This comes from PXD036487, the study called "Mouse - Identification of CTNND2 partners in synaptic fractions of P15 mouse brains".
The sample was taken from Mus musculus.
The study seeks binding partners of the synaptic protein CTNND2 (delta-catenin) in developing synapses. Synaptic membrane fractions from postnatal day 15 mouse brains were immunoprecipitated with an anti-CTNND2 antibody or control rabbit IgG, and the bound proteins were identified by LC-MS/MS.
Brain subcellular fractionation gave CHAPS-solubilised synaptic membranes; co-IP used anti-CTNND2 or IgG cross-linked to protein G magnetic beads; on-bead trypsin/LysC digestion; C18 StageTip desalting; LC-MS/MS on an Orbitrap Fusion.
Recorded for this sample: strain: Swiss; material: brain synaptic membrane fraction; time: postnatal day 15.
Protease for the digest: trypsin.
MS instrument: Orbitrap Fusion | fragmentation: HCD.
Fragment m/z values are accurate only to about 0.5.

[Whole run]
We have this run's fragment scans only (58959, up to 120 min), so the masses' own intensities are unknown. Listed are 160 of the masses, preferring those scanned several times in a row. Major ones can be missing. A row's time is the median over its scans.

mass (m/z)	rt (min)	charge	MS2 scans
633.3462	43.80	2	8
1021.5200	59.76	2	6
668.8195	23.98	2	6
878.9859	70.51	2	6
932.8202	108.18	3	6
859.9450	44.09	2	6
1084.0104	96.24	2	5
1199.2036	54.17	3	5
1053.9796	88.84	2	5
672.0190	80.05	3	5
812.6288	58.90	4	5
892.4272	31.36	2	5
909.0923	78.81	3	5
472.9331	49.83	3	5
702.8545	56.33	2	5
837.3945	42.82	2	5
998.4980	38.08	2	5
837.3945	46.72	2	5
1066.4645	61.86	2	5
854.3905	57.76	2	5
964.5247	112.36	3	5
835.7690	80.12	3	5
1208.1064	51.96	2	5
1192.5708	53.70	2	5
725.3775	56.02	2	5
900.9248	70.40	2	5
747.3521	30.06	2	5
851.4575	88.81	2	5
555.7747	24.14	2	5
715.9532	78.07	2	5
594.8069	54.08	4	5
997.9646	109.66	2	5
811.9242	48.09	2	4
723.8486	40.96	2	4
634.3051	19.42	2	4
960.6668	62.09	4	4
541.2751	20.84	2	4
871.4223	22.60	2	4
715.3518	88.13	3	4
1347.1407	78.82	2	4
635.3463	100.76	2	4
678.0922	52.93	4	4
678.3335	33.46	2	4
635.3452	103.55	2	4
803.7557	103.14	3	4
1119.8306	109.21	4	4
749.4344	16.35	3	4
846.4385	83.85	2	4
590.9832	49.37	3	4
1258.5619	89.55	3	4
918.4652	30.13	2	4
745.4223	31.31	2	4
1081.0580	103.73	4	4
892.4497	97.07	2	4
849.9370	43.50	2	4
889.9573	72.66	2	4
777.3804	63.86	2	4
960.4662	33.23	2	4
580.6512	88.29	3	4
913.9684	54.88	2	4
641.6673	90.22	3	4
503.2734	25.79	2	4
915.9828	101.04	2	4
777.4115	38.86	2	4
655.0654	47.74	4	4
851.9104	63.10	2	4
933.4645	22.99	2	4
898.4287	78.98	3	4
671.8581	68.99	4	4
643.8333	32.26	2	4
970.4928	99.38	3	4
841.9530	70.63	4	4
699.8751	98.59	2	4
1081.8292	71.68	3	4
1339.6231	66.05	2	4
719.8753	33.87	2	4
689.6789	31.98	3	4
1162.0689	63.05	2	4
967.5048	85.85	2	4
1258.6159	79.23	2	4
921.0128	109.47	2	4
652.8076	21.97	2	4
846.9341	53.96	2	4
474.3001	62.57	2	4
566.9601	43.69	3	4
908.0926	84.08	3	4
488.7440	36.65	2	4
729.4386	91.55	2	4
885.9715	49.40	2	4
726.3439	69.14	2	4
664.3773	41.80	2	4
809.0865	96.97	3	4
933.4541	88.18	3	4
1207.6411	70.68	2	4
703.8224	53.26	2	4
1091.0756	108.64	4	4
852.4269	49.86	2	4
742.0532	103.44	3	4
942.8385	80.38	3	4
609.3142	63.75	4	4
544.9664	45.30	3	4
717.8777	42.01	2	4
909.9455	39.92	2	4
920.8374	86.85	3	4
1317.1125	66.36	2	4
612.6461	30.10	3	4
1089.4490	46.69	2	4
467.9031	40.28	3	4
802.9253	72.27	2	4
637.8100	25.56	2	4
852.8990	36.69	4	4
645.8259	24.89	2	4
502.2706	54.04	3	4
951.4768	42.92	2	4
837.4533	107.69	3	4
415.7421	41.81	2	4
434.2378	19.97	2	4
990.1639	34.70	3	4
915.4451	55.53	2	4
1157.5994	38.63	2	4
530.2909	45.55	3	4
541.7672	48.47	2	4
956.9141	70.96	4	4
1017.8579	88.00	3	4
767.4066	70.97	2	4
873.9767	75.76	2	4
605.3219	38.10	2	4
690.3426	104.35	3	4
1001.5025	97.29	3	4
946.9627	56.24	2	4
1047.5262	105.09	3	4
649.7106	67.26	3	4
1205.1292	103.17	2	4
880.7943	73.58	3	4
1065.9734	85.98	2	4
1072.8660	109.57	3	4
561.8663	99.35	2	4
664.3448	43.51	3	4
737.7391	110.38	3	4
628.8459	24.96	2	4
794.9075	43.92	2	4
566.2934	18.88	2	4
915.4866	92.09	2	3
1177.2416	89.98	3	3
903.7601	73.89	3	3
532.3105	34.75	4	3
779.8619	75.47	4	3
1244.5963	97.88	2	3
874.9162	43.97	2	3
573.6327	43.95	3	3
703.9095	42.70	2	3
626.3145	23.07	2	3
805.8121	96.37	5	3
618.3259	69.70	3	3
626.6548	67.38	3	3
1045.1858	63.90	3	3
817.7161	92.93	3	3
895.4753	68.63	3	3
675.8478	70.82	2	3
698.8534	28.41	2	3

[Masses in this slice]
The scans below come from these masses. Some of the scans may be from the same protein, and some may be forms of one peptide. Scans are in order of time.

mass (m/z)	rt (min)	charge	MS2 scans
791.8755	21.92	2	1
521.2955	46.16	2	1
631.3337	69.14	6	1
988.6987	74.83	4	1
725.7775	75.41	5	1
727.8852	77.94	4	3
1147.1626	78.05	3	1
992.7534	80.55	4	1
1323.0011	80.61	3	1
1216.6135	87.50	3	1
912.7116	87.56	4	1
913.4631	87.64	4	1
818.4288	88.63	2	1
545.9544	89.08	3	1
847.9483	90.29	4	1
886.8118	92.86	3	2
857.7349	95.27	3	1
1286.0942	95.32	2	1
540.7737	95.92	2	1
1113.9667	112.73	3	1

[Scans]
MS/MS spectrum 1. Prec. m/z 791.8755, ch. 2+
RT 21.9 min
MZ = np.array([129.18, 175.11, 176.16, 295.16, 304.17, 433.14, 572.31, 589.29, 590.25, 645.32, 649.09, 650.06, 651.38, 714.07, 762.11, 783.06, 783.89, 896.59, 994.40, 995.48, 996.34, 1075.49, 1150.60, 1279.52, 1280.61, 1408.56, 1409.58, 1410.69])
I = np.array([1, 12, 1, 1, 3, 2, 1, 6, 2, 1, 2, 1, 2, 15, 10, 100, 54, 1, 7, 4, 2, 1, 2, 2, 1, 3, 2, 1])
Top candidate: MYVTRPMDREER - secure
Protein: Cadherin-4 (Cdh4, P39038)
Marked peaks: parent-H2O++ (783.06); y1 (175.11); b8 (994.40); y4 (589.29); b8 isotope (995.48); y2 (304.17); b11 (1408.56); b11 isotope (1409.58); b9 (1150.60); y4 isotope (590.25); b10 (1279.52); y3 (433.14); b10 isotope (1280.61)

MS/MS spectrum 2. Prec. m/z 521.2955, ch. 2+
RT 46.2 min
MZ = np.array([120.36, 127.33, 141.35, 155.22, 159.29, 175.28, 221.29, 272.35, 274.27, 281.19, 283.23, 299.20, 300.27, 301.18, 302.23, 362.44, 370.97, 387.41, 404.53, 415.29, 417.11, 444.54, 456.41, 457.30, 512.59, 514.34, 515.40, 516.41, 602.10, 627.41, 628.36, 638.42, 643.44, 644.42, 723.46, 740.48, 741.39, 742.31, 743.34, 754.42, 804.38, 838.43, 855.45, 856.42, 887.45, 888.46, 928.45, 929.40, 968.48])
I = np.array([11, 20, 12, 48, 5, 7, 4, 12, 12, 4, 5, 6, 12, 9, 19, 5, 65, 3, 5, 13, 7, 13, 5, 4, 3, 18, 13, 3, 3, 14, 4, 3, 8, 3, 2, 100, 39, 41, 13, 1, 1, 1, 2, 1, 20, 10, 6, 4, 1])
Top candidate: GPFPQQLVR - secure
Protein: Cadherin-4 (Cdh4, P39038)
Marked peaks: y6 (740.48); y6++ (370.97); b2 (155.22); y6 isotope (741.39); y7 (887.45); b3 (302.23); a6 (627.41); y7++ (444.54); y4 (515.40); y2 (274.27); y7 isotope (888.46); y5 (643.44); y1 (175.28); y3 (387.41); parent-H2O++ (512.59); y5 isotope (644.42); y4 isotope (516.41); b6-NH3 (638.42); y6-NH3 (723.46)

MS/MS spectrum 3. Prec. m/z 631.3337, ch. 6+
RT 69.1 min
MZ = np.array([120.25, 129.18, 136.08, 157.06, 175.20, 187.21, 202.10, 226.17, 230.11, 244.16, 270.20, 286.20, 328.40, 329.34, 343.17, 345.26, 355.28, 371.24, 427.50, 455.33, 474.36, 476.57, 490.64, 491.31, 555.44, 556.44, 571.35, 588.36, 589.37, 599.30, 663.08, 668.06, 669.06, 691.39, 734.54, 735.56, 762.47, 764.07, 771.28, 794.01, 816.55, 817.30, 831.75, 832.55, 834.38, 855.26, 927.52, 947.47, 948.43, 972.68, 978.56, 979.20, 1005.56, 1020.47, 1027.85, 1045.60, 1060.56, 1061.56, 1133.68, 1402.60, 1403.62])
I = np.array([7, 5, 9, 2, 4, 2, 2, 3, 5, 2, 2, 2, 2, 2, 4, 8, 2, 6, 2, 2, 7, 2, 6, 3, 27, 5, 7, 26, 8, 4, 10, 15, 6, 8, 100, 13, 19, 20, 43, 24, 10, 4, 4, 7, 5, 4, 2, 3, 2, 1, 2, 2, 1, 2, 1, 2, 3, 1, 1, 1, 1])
Top candidate: RVDERPVGAEPQYPVRPVVPHPGDIGDFINEGLR at M+2 - probable
Protein: Cadherin-4 (Cdh4, P39038)
Marked peaks: b10++ (555.44); y5 (588.36); b21+++ (794.01); y21+++ (762.47); b12++ (668.06); y22+++ (816.55); imm(Y) (136.08); y3 (345.26); y5 isotope (589.37); y5-NH3 (571.35); y4 (474.36); imm(F) (120.25); b3 (371.24); a1 (129.18); y1 (175.20); a3 (343.17); y9 (1020.47); y1-H2O (157.06); b8++ (455.33); y2-H2O (270.20); y10 (1133.68)

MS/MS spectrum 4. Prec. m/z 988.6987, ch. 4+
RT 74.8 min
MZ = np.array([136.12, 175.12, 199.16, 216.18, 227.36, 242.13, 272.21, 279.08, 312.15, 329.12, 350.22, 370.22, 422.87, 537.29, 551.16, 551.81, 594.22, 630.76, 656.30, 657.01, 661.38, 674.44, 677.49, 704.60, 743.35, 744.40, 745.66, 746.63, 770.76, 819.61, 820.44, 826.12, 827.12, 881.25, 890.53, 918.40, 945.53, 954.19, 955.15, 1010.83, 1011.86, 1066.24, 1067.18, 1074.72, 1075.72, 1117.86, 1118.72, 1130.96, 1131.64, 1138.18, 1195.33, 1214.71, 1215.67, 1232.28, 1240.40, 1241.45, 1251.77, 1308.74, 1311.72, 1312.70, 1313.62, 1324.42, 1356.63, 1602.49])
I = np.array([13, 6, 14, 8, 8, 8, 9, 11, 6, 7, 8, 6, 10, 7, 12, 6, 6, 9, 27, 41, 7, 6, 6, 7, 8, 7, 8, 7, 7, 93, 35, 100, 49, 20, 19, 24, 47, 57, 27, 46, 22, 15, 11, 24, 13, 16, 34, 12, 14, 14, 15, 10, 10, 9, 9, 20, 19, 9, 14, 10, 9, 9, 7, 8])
Top candidate: YDEEGGGEEDQDYDLSQLQQPEAMEHVLSKTPGVR at M+2 - probable
Protein: Cadherin-4 (Cdh4, P39038)
Marked peaks: y15++ (826.12); y17++ (954.19); y18++ (1010.83); y19++ (1074.72); y20++ (1117.86); imm(Y) (136.12); b2 (279.08); b12 (1324.42); y22++ (1232.28); b14 (1602.49); y6++ (329.12); b4 (537.29); b5 (594.22); y12++ (677.49); y1 (175.12)

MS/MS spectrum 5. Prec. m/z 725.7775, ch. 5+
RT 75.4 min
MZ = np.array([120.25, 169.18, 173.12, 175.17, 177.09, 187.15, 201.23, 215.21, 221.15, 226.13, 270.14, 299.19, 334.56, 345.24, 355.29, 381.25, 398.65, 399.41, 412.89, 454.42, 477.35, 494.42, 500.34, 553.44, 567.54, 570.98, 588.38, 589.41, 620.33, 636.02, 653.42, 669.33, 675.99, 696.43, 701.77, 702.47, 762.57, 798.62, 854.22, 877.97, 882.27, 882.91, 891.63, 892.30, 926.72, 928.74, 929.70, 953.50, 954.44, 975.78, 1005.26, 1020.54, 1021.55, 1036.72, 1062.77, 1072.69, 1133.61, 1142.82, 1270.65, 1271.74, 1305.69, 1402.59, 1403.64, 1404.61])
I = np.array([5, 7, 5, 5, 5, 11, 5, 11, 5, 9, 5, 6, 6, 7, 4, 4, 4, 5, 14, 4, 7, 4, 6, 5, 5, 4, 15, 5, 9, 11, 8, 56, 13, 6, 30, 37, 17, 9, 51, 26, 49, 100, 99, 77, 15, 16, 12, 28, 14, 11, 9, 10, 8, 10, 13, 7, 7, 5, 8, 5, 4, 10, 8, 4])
Top candidate: VDERPVGAEPQYPVRPVVPHPGDIGDFINEGLR - secure
Protein: Cadherin-4 (Cdh4, P39038)
Marked peaks: y24+++ (891.63); y13++ (701.77); b9 (953.50); y21+++ (762.57); b26+++ (926.72); y5 (588.38); b9 isotope (954.44); b8++ (412.89); b27+++ (975.78); a2 (187.15); b2 (215.21); y9 (1020.54); y13 (1402.59); y13 isotope (1403.64); y12++ (653.42); y9 isotope (1021.55); b9++ (477.35); y3 (345.24); y10 (1133.61); b6 (696.43); b4 (500.34); b5++ (299.19); y1 (175.17); y5 isotope (589.41); imm(F) (120.25); y21++ (1142.82); y10++ (567.54); y12 (1305.69)

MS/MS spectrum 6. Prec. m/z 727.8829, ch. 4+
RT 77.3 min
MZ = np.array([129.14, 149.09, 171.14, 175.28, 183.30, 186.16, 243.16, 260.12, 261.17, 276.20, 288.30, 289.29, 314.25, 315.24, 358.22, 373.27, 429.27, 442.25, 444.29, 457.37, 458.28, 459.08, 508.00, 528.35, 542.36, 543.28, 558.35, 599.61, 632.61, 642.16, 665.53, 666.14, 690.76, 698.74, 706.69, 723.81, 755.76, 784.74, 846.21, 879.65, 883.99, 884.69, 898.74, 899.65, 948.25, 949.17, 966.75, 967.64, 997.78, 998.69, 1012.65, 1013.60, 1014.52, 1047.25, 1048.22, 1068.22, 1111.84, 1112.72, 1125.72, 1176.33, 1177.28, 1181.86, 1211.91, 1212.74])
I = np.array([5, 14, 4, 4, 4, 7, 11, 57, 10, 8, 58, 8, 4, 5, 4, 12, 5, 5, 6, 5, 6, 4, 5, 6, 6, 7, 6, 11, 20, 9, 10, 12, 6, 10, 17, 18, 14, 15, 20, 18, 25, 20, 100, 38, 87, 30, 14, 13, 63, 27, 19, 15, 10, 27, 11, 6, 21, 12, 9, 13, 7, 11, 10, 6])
Top candidate: MQINAEEVVVGDLVEVKGGDRVPADLR - secure
Protein: Sodium/potassium-transporting ATPase subunit alpha-2 (Atp1a2, Q6PIE5)
Marked peaks: y17++ (898.74); y18++ (948.25); y19++ (997.78); y2 (288.30); b2 (260.12); y20++ (1047.25); y25+++ (883.99); y21++ (1111.84); y18+++ (632.61); y24+++ (846.21); parent-H2O++++ (723.81); y13++ (706.69); y22+++ (784.74); y22++ (1176.33); b3 (373.27); b2-NH3 (243.16); y17+++ (599.61); y20+++ (698.74); y23++ (1211.91); y19+++ (665.53); y12++ (642.16); y15+++ (542.36); b5 (558.35); y10++ (528.35); y4-NH3 (457.37); y1 (175.28)

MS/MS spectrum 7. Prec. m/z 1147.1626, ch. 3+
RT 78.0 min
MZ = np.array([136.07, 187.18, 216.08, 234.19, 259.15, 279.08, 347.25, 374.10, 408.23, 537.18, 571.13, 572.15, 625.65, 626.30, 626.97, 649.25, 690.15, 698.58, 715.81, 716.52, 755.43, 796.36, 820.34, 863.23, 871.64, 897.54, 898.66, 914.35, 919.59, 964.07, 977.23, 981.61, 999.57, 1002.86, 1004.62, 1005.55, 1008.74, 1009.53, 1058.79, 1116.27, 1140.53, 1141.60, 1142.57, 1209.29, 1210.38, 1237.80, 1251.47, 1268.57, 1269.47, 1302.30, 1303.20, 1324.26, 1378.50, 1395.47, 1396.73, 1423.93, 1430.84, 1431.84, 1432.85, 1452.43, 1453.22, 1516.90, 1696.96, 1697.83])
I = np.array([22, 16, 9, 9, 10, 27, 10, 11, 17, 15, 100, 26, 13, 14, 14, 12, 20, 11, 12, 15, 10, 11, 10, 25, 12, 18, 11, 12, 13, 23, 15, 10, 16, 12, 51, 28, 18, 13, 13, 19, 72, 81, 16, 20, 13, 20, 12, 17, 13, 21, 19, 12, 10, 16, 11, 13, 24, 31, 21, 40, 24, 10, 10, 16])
Top candidate: YDEEGGGEEDQDYDLSQLQQPEAMEHVLSK - secure
Protein: Cadherin-4 (Cdh4, P39038)
Marked peaks: y10++ (571.13); y10 (1140.53); y26++ (1452.43); b2 (279.08); y15++ (863.23); imm(Y) (136.07); y22++ (1302.30); y21++ (1237.80); b11 (1209.29); y19++ (1116.27); y11 (1268.57); b3 (408.23); y24++ (1395.47); y17++ (977.23); b4 (537.18); y11 isotope (1269.47); y25++ (1423.93); y18++ (1058.79); y16++ (919.59); b11 isotope (1210.38); y8 (914.35); y12 (1396.73); y13++ (755.43); y3 (347.25); y27++ (1516.90); y2 (234.19); y2-H2O (216.08)

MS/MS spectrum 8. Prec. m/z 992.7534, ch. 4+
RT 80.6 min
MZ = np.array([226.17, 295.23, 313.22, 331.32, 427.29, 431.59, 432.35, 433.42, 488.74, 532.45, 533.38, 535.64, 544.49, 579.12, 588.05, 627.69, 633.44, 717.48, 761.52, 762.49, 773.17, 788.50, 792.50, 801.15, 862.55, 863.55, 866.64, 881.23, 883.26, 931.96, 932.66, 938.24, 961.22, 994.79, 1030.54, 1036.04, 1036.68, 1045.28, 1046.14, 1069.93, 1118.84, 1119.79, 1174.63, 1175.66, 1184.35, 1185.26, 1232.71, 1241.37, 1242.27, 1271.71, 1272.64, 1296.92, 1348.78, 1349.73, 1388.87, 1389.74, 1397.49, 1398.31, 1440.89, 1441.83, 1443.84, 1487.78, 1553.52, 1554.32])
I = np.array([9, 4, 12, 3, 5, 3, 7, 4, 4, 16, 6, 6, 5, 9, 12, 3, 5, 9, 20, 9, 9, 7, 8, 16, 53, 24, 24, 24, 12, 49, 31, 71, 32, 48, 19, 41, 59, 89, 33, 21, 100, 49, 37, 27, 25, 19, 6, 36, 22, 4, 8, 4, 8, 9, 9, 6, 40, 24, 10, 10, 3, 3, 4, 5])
Top candidate: YRIVTQTPQSPSQNMFTINSETGDIVTVAAGLDREK at M+1 - probable
Protein: Cadherin-4 (Cdh4, P39038)
Marked peaks: y21++ (1118.84); y20++ (1045.28); y18++ (938.24); b7 (862.55); y26+++ (931.96); y19++ (994.79); y29+++ or y20-H2O++ (1036.04); y26++ (1397.49); b10 (1174.63); y23++ (1241.37); y27+++ (961.22); b10 isotope (1175.66); y22++ (1184.35); b15++ (866.64); b7 isotope (863.55); y17++ (881.23); y30+++ (1069.93); b6 (761.52); b4 (532.45); b14++ (801.15); b10++ (588.05); y27++ (1440.89); y15++ (773.17); y6 (717.48); b6 isotope (762.49); y25++ or b24++ (1348.78); y3 (432.35); y7 (788.50); b4 isotope (533.38); b5 (633.44); b9++ (544.49); y29++ (1553.52); y14 (1443.84)

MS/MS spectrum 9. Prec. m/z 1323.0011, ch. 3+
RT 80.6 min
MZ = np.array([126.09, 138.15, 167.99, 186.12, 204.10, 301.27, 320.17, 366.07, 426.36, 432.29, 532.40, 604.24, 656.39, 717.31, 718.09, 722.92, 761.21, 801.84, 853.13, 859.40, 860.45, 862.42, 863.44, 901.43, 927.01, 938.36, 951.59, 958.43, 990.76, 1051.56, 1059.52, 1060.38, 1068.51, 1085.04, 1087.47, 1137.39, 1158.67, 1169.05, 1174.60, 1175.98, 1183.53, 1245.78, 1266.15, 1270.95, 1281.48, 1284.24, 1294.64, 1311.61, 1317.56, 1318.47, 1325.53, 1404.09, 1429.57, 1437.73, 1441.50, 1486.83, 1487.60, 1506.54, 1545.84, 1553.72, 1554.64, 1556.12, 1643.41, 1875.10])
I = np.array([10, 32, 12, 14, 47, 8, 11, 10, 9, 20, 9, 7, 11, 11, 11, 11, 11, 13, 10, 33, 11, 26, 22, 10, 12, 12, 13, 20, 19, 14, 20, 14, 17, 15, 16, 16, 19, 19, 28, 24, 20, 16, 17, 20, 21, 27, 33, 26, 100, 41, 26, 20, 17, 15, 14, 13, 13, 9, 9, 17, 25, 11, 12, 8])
Top candidate: YRIVTQTPQSPSQNMFTINSETGDIVTVAAGLDREK - probable
Protein: Cadherin-4 (Cdh4, P39038)
Marked peaks: y8 (859.40); b10 (1174.60); b7 (862.42); b28++ (1554.64); y9 (958.43); y10 (1059.52); y3 (432.29); b17++ (990.76); y11 (1158.67); y29++ (1553.72); b9 (1087.47); y10 isotope (1060.38); b13 (1486.83); y18++ (938.36); y8 isotope (860.45); y6 (717.31); b2 (320.17); b4 (532.40); b28-H2O++ (1545.84); y18 (1875.10)

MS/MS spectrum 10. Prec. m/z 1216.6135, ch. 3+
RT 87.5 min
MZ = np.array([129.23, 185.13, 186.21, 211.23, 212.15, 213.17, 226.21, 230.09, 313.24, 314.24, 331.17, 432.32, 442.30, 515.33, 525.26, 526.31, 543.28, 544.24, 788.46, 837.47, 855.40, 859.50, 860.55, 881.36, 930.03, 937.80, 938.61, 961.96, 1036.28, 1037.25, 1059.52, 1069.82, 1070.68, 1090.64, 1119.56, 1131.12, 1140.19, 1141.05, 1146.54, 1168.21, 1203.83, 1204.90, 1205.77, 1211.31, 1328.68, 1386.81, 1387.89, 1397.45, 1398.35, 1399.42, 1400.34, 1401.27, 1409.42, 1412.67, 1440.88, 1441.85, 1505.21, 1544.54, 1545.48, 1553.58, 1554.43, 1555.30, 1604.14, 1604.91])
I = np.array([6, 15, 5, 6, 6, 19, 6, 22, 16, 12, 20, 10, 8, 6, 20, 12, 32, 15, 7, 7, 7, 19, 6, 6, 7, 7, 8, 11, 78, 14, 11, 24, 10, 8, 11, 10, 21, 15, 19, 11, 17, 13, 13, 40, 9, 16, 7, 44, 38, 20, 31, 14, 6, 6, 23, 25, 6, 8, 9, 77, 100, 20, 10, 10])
Against scan 9, this peptide measures about 319.16 Da lighter. Shared peaks include that scan's y3, y8, y10 and y29++. Moved by the same mass: that scan's b4 to 213.17 (b2 here), b7 to 543.28 (b5 here), b10 to 855.40 (b8 here).
Top candidate: IVTQTPQSPSQNMFTINSETGDIVTVAAGLDREK - secure
Protein: Cadherin-4 (Cdh4, P39038)
Marked peaks: y29+++ or y20-H2O++ (1036.28); y29++ (1553.58); y26++ (1397.45); b5 (543.28); y30+++ (1069.82); y27++ (1440.88); b5-H2O (525.26); b2 (213.17); y8 (859.50); y13 (1386.81); a2 (185.13); b5 isotope (544.24); y10 (1059.52); y30++ (1604.14); y3 (432.32); b4 (442.30); y18++ (937.80); y7 (788.46); b8 (855.40); y13 isotope (1387.89); b13 (1412.67); y17++ (881.36); y8 isotope (860.55); y1-H2O (129.23); y28++ (1505.21); a5 (515.33)

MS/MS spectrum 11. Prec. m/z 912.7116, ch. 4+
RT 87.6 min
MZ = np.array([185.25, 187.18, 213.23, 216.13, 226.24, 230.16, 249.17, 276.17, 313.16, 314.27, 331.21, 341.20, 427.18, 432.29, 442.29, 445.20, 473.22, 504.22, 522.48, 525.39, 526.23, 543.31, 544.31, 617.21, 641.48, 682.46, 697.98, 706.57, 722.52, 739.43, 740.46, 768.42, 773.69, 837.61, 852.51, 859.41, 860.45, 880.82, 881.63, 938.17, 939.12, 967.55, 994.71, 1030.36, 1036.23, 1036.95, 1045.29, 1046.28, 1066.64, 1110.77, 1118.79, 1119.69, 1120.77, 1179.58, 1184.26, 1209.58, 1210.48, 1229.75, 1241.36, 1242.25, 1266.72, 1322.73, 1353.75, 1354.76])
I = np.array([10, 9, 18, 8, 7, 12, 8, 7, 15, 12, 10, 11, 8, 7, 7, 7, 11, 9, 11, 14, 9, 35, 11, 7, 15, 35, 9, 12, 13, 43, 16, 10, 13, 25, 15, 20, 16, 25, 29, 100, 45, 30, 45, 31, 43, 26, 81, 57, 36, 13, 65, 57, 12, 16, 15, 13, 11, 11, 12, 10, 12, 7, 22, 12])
Same neutral mass as scan 10, in a different charge state and at about the same time. Recurring here: that scan's b2, b4, b5, y3, y8 and y18++.
Top candidate: IVTQTPQSPSQNMFTINSETGDIVTVAAGLDREK - secure
Protein: Cadherin-4 (Cdh4, P39038)
Marked peaks: y18++ (938.17); y20++ (1045.29); y21++ (1118.79); y19++ (994.71); y29+++ or y20-H2O++ (1036.23); b5 (543.31); y17++ (880.82); y16++ or b8-H2O (837.61); y8 (859.41); b2 (213.23); y22++ (1184.26); b12++ (641.48); b5-H2O (525.39); y14++ (722.52); y23++ (1241.36); b5 isotope (544.31); a2 (185.25); b7 (768.42); y3 (432.29); y2 (276.17); b4 (442.29)

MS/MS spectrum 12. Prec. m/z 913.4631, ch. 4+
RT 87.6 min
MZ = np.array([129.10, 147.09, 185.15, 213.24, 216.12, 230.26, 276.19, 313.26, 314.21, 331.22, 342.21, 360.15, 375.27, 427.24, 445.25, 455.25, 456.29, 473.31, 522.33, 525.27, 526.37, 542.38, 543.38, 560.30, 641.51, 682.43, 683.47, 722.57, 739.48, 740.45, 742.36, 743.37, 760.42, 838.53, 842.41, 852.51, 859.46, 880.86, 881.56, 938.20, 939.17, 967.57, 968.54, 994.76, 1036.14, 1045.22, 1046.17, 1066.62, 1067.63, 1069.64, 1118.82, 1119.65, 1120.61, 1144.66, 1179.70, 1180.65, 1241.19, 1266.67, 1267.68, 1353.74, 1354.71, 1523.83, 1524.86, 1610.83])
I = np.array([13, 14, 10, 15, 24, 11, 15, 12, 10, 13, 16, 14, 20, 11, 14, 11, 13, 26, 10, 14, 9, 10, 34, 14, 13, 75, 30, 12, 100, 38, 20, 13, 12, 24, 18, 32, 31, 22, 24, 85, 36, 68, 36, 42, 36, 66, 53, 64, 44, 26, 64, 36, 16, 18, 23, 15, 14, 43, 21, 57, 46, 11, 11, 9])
Top candidate: IVTQTPQSPSQNMFTINSETGDIVTVAAGLDREK at M+3 - probable
Protein: Cadherin-4 (Cdh4, P39038)
Marked peaks: y18++ (938.20); y20++ (1045.22); y21++ (1118.82); y19++ (994.76); y29+++ or y20-H2O++ (1036.14); b5 (543.38); y8 (859.46); y30+++ (1069.64); b8-NH3 (838.53); y17++ (880.86); y8-NH3 (842.41); y2 (276.19); b2 (213.24); y1 (147.09); y23++ (1241.19); b5-H2O (525.27); b12++ (641.51); y1-H2O (129.10); y14++ (722.57); a2 (185.15)

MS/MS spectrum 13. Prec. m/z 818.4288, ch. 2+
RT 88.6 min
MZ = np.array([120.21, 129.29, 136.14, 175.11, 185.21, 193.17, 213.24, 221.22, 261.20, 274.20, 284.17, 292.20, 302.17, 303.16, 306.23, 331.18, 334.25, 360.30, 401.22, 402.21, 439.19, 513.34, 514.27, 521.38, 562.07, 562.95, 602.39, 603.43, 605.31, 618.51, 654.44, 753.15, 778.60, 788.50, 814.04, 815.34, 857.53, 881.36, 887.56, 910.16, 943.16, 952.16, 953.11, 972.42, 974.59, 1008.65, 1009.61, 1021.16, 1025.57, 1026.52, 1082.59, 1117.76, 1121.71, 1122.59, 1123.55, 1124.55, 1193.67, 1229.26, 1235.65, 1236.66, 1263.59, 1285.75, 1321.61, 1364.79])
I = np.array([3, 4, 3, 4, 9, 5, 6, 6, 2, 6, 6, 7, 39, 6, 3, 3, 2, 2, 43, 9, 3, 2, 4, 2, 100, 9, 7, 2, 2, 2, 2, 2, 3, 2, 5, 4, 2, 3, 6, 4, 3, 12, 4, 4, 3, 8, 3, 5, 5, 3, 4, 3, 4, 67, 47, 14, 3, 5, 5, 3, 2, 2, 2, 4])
Top candidate: DWVIPPINVPENSR - secure
Protein: Cadherin-4 (Cdh4, P39038)
Marked peaks: y10++ (562.07); y10 (1122.59); y10 isotope (1123.55); b3 (401.22); b2 (302.17); b3 isotope (402.21); y9-NH3 (1008.65); y5 (602.39); b2-H2O (284.17); a2 (274.20); y9 (1025.57); y11 (1235.65); y1 (175.11); b4 (514.27); y7 (815.34); y9 isotope (1026.52); y11 isotope (1236.66); y9-NH3 isotope (1009.61); y11++ (618.51); y9++ (513.34); y5 isotope (603.43)

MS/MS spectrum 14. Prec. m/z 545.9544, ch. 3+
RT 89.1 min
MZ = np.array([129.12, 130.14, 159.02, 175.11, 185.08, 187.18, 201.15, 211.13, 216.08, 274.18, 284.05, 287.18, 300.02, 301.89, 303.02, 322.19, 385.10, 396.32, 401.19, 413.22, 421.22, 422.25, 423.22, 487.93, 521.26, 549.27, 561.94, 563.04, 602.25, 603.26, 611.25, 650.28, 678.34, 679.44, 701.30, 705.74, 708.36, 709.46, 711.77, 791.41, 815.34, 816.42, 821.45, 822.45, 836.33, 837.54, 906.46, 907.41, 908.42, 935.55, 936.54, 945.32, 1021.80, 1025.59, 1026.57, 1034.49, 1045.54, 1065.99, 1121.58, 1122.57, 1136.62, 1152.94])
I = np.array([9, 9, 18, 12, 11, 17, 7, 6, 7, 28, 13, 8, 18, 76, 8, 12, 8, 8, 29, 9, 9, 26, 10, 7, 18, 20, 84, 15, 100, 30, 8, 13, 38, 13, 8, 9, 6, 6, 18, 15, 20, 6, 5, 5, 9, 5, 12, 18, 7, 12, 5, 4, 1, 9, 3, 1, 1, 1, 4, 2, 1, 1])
Same neutral mass as scan 13, at another charge and at about the same time. Recurring here: that scan's b3, y1, y5, y7, y9 and y10++.
Top candidate: DWVIPPINVPENSR - secure
Protein: Cadherin-4 (Cdh4, P39038)
Marked peaks: y5 (602.25); y10++ (561.94); y5++ (301.89); y5 isotope (603.26); b3 (401.19); a2 (274.18); y7 (815.34); imm(W) (159.02); b2-H2O (284.05); b8 (935.55); y1 (175.11); y9 (1025.59); y6 (701.30); b5 (611.25); b3++ (201.15); b6 (708.36); y7 isotope (816.42); b7 (821.45); b8 isotope (936.54); y9 isotope (1026.57); b9 (1034.49)

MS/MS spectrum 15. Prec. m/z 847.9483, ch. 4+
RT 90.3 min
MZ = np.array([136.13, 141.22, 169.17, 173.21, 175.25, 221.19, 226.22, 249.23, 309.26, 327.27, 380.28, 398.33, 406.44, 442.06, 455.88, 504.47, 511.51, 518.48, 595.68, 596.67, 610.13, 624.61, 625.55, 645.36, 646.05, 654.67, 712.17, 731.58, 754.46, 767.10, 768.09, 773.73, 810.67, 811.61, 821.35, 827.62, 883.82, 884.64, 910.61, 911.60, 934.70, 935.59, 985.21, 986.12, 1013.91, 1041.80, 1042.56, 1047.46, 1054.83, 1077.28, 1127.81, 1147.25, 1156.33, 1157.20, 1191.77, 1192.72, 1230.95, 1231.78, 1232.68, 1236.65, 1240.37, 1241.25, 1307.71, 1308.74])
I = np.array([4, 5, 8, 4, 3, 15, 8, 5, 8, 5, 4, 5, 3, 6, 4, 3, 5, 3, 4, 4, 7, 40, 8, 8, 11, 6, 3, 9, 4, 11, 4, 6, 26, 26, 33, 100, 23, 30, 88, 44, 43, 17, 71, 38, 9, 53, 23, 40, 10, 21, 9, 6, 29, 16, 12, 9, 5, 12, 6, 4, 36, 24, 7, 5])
Top candidate: LIRLEEGVPAGTALTTFSAVDPDRFMQQAVR - secure
Protein: Cadherin-4 (Cdh4, P39038)
Marked peaks: b8 (910.61); y17++ (985.21); y18++ (1041.80); b8 isotope (911.60); y16++ (934.70); y10++ (624.61); y23++ (1240.37); y21++ (1156.33); b7 (811.61); y14++ (810.67); y15++ (883.82); y19++ (1077.28); y22++ (1191.77); y13++ (767.10); y29+++ (1054.83); b20++ (1013.91); y20++ (1127.81); y12++ (731.58); b13 (1307.71); y21-H2O++ (1147.25); y3-H2O (327.27); b13 isotope (1308.74); b6 (754.46); b8++ (455.88); y3++ (173.21); b12 (1236.65); y8++ (518.48); b7++ (406.44); b9++ (504.47); y1 (175.25)

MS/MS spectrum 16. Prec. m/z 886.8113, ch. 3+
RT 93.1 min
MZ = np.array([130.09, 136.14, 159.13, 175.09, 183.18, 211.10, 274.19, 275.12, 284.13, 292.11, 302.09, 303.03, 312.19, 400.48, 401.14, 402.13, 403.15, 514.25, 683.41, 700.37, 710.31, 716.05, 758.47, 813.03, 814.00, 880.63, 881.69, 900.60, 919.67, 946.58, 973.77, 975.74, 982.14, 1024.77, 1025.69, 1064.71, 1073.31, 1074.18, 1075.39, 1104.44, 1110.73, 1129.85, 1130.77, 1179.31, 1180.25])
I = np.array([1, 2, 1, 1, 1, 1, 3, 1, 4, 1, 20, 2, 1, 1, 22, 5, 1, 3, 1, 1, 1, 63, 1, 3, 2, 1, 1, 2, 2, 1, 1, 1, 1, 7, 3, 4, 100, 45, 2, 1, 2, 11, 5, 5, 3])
Against scan 13, the neutral mass is about 1022.57 Da heavier. Shared peaks include that scan's b2, b3 and b4. Shifted by that mass, divided by the ion's charge: scan 13's y9++ to 1024.77 (y18++ here), y10++ to 1073.31 (y19++ here), y11++ to 1129.85 (y20++ here).
Top candidate: DWVIPPINVPENSRGPFPQQLVR - probable
Protein: Cadherin-4 (Cdh4, P39038)
Marked peaks: y19++ (1073.31); y19+++ (716.05); b3 (401.14); b2 (302.09); y20++ (1129.85); y18++ (1024.77); y21++ (1179.31); b3 isotope (402.13); b2-H2O (284.13); y14++ (813.03); y2 (274.19); b4 (514.25)

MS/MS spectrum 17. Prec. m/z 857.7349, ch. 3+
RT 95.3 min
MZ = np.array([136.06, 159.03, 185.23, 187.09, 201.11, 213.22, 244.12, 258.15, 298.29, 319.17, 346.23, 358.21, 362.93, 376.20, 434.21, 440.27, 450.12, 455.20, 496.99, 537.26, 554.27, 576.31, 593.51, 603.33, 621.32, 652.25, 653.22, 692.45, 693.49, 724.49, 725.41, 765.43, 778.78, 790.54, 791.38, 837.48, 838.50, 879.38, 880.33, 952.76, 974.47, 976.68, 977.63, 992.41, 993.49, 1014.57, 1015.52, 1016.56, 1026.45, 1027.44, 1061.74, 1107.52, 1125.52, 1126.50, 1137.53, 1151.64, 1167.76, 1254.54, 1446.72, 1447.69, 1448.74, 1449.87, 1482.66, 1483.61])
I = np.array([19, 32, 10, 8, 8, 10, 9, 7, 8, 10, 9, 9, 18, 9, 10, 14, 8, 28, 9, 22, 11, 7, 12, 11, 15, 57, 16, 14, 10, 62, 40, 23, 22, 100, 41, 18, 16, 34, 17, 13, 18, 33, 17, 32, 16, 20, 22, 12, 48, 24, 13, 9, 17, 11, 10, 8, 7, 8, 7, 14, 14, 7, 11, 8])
Top candidate: YSITGVGADQPPMEVFNIDSMSGR - secure
Protein: Cadherin-4 (Cdh4, P39038)
Marked peaks: y14++ (790.54); y6 (652.25); y9 (1026.45); y8 (879.38); b10 (992.41); y9 isotope (1027.44); y7 (765.43); y5 (537.26); imm(Y) (136.06); b10-H2O (974.47); y8 isotope (880.33); y10 (1125.52); y6 isotope (653.22); b10 isotope (993.49); b6 (621.32); y8++ (440.27); b20++ (1061.74); y10 isotope (1126.50); y13 (1482.66); b6-H2O (603.33); y3 (319.17); b3-H2O (346.23); y10-H2O (1107.52); y4 (450.12); y13 isotope (1483.61); y11 (1254.54); b14 (1446.72)

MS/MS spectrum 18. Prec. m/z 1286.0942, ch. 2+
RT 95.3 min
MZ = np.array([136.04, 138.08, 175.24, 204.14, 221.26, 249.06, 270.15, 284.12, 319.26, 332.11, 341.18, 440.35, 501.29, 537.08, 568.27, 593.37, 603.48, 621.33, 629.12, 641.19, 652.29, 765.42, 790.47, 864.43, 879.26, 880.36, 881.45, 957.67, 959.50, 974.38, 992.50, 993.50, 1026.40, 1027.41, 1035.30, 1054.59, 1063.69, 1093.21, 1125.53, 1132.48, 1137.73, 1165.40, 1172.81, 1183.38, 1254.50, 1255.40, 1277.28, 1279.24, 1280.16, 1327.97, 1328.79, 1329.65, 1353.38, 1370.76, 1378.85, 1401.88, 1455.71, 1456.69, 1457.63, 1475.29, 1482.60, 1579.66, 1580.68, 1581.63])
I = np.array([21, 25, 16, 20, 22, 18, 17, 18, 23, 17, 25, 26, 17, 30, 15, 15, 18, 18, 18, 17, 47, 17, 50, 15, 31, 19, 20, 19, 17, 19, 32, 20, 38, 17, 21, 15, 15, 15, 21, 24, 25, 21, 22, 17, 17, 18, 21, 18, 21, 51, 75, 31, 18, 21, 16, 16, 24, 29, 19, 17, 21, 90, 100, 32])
Same neutral mass as scan 17, in a different charge state and at about the same time. Recurring here: that scan's y6, y7, y8, y9, y10, y11, y13 and y14++.
Top candidate: YSITGVGADQPPMEVFNIDSMSGR - secure
Protein: Cadherin-4 (Cdh4, P39038)
Marked peaks: y14 isotope (1580.68); y14 (1579.66); y14++ (790.47); y6 (652.29); y9 (1026.40); b10 (992.50); y8 (879.26); y5 (537.08); y3 (319.26); y10 (1125.53); parent-H2O++ (1277.28); y13 (1482.60); b10 isotope (993.50); b10-H2O (974.38); y8 isotope (880.36); b6 (621.33); y11 (1254.50); y7 (765.42); y9 isotope (1027.41); y1 (175.24); b9 (864.43); a6 (593.37)

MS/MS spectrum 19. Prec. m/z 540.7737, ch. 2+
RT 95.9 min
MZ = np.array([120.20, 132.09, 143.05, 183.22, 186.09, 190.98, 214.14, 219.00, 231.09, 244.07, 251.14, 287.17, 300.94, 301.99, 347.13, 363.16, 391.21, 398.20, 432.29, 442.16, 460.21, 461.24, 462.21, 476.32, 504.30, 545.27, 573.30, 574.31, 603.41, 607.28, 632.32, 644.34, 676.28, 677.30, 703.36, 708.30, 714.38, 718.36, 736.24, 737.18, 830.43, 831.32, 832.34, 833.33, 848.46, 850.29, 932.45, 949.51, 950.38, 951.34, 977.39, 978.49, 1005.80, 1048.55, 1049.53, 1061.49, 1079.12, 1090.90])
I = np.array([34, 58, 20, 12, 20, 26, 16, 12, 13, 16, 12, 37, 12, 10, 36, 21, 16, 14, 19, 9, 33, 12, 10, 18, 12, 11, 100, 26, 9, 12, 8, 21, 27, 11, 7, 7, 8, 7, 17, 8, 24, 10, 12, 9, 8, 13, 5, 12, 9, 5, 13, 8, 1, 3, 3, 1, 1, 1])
Top candidate: SMQLFENVI - secure
Protein: Calsenilin (Kcnip3, Q9QXT8) (or a close relative)
Marked peaks: y1 (132.09); b3 (347.13); imm(F) (120.20); b4 (460.21); a2 (190.98); b6 (736.24); y2-NH3 (214.14); y2 (231.09); b7 (850.29); b8 (949.51); b7-H2O (832.34); b4 isotope (461.24); b5 (607.28); b2 (219.00); b4-H2O (442.16); b8 isotope (950.38); b6 isotope (737.18); b6-H2O (718.36); a6 (708.30); b8-NH3 (932.45)

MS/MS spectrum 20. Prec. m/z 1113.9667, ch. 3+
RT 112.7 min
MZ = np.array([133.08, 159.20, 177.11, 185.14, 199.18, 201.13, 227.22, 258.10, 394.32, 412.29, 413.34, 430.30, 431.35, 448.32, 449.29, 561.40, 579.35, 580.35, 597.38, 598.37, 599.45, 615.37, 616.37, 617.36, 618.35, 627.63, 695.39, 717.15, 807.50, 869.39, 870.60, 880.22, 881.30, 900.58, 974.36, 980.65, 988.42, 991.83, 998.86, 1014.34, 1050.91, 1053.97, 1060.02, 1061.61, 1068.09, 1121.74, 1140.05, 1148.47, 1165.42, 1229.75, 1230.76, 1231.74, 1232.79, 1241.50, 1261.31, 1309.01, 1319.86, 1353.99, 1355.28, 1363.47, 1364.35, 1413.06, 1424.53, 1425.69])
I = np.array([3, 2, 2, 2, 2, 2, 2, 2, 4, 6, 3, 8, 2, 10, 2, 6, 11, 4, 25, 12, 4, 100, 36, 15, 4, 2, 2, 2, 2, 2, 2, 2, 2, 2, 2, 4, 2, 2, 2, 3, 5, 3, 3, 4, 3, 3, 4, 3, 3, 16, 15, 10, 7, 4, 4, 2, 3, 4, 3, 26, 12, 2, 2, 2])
Top candidate: no reliable match

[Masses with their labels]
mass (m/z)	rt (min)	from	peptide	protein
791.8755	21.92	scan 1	MYVTRPMDREER	Cdh4
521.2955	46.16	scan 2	GPFPQQLVR	Cdh4
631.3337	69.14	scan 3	RVDERPVGAEPQYPVRPVVPHPGDIGDFINEGLR at M+2	Cdh4
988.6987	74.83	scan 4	YDEEGGGEEDQDYDLSQLQQPEAMEHVLSKTPGVR at M+2	Cdh4
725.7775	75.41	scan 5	VDERPVGAEPQYPVRPVVPHPGDIGDFINEGLR	Cdh4
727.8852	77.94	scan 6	MQINAEEVVVGDLVEVKGGDRVPADLR	Atp1a2
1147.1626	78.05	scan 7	YDEEGGGEEDQDYDLSQLQQPEAMEHVLSK	Cdh4
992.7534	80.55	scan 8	YRIVTQTPQSPSQNMFTINSETGDIVTVAAGLDREK at M+1	Cdh4
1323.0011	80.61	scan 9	YRIVTQTPQSPSQNMFTINSETGDIVTVAAGLDREK	Cdh4
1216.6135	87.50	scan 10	IVTQTPQSPSQNMFTINSETGDIVTVAAGLDREK	Cdh4
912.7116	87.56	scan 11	IVTQTPQSPSQNMFTINSETGDIVTVAAGLDREK	Cdh4
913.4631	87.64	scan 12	IVTQTPQSPSQNMFTINSETGDIVTVAAGLDREK at M+3	Cdh4
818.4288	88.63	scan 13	DWVIPPINVPENSR	Cdh4
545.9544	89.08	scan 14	DWVIPPINVPENSR	Cdh4
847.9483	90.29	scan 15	LIRLEEGVPAGTALTTFSAVDPDRFMQQAVR	Cdh4
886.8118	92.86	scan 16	DWVIPPINVPENSRGPFPQQLVR	Cdh4
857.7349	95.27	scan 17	YSITGVGADQPPMEVFNIDSMSGR	Cdh4
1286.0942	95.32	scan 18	YSITGVGADQPPMEVFNIDSMSGR	Cdh4
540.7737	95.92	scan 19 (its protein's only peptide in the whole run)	SMQLFENVI	Kcnip3 (or a close relative) (rests on one peptide)
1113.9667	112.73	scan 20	unknown	-

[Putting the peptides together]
- Scans 1, 2, 3, 4, 5, 7, 8, 9, 10, 11, 12, 13, 14, 15, 16, 17 and 18: 12 peptides of Cadherin-4 (Cdh4, P39038). These scans cover residues 167-189, 202-237, 313-348, 510-540 and 780-848 of its 913 residues.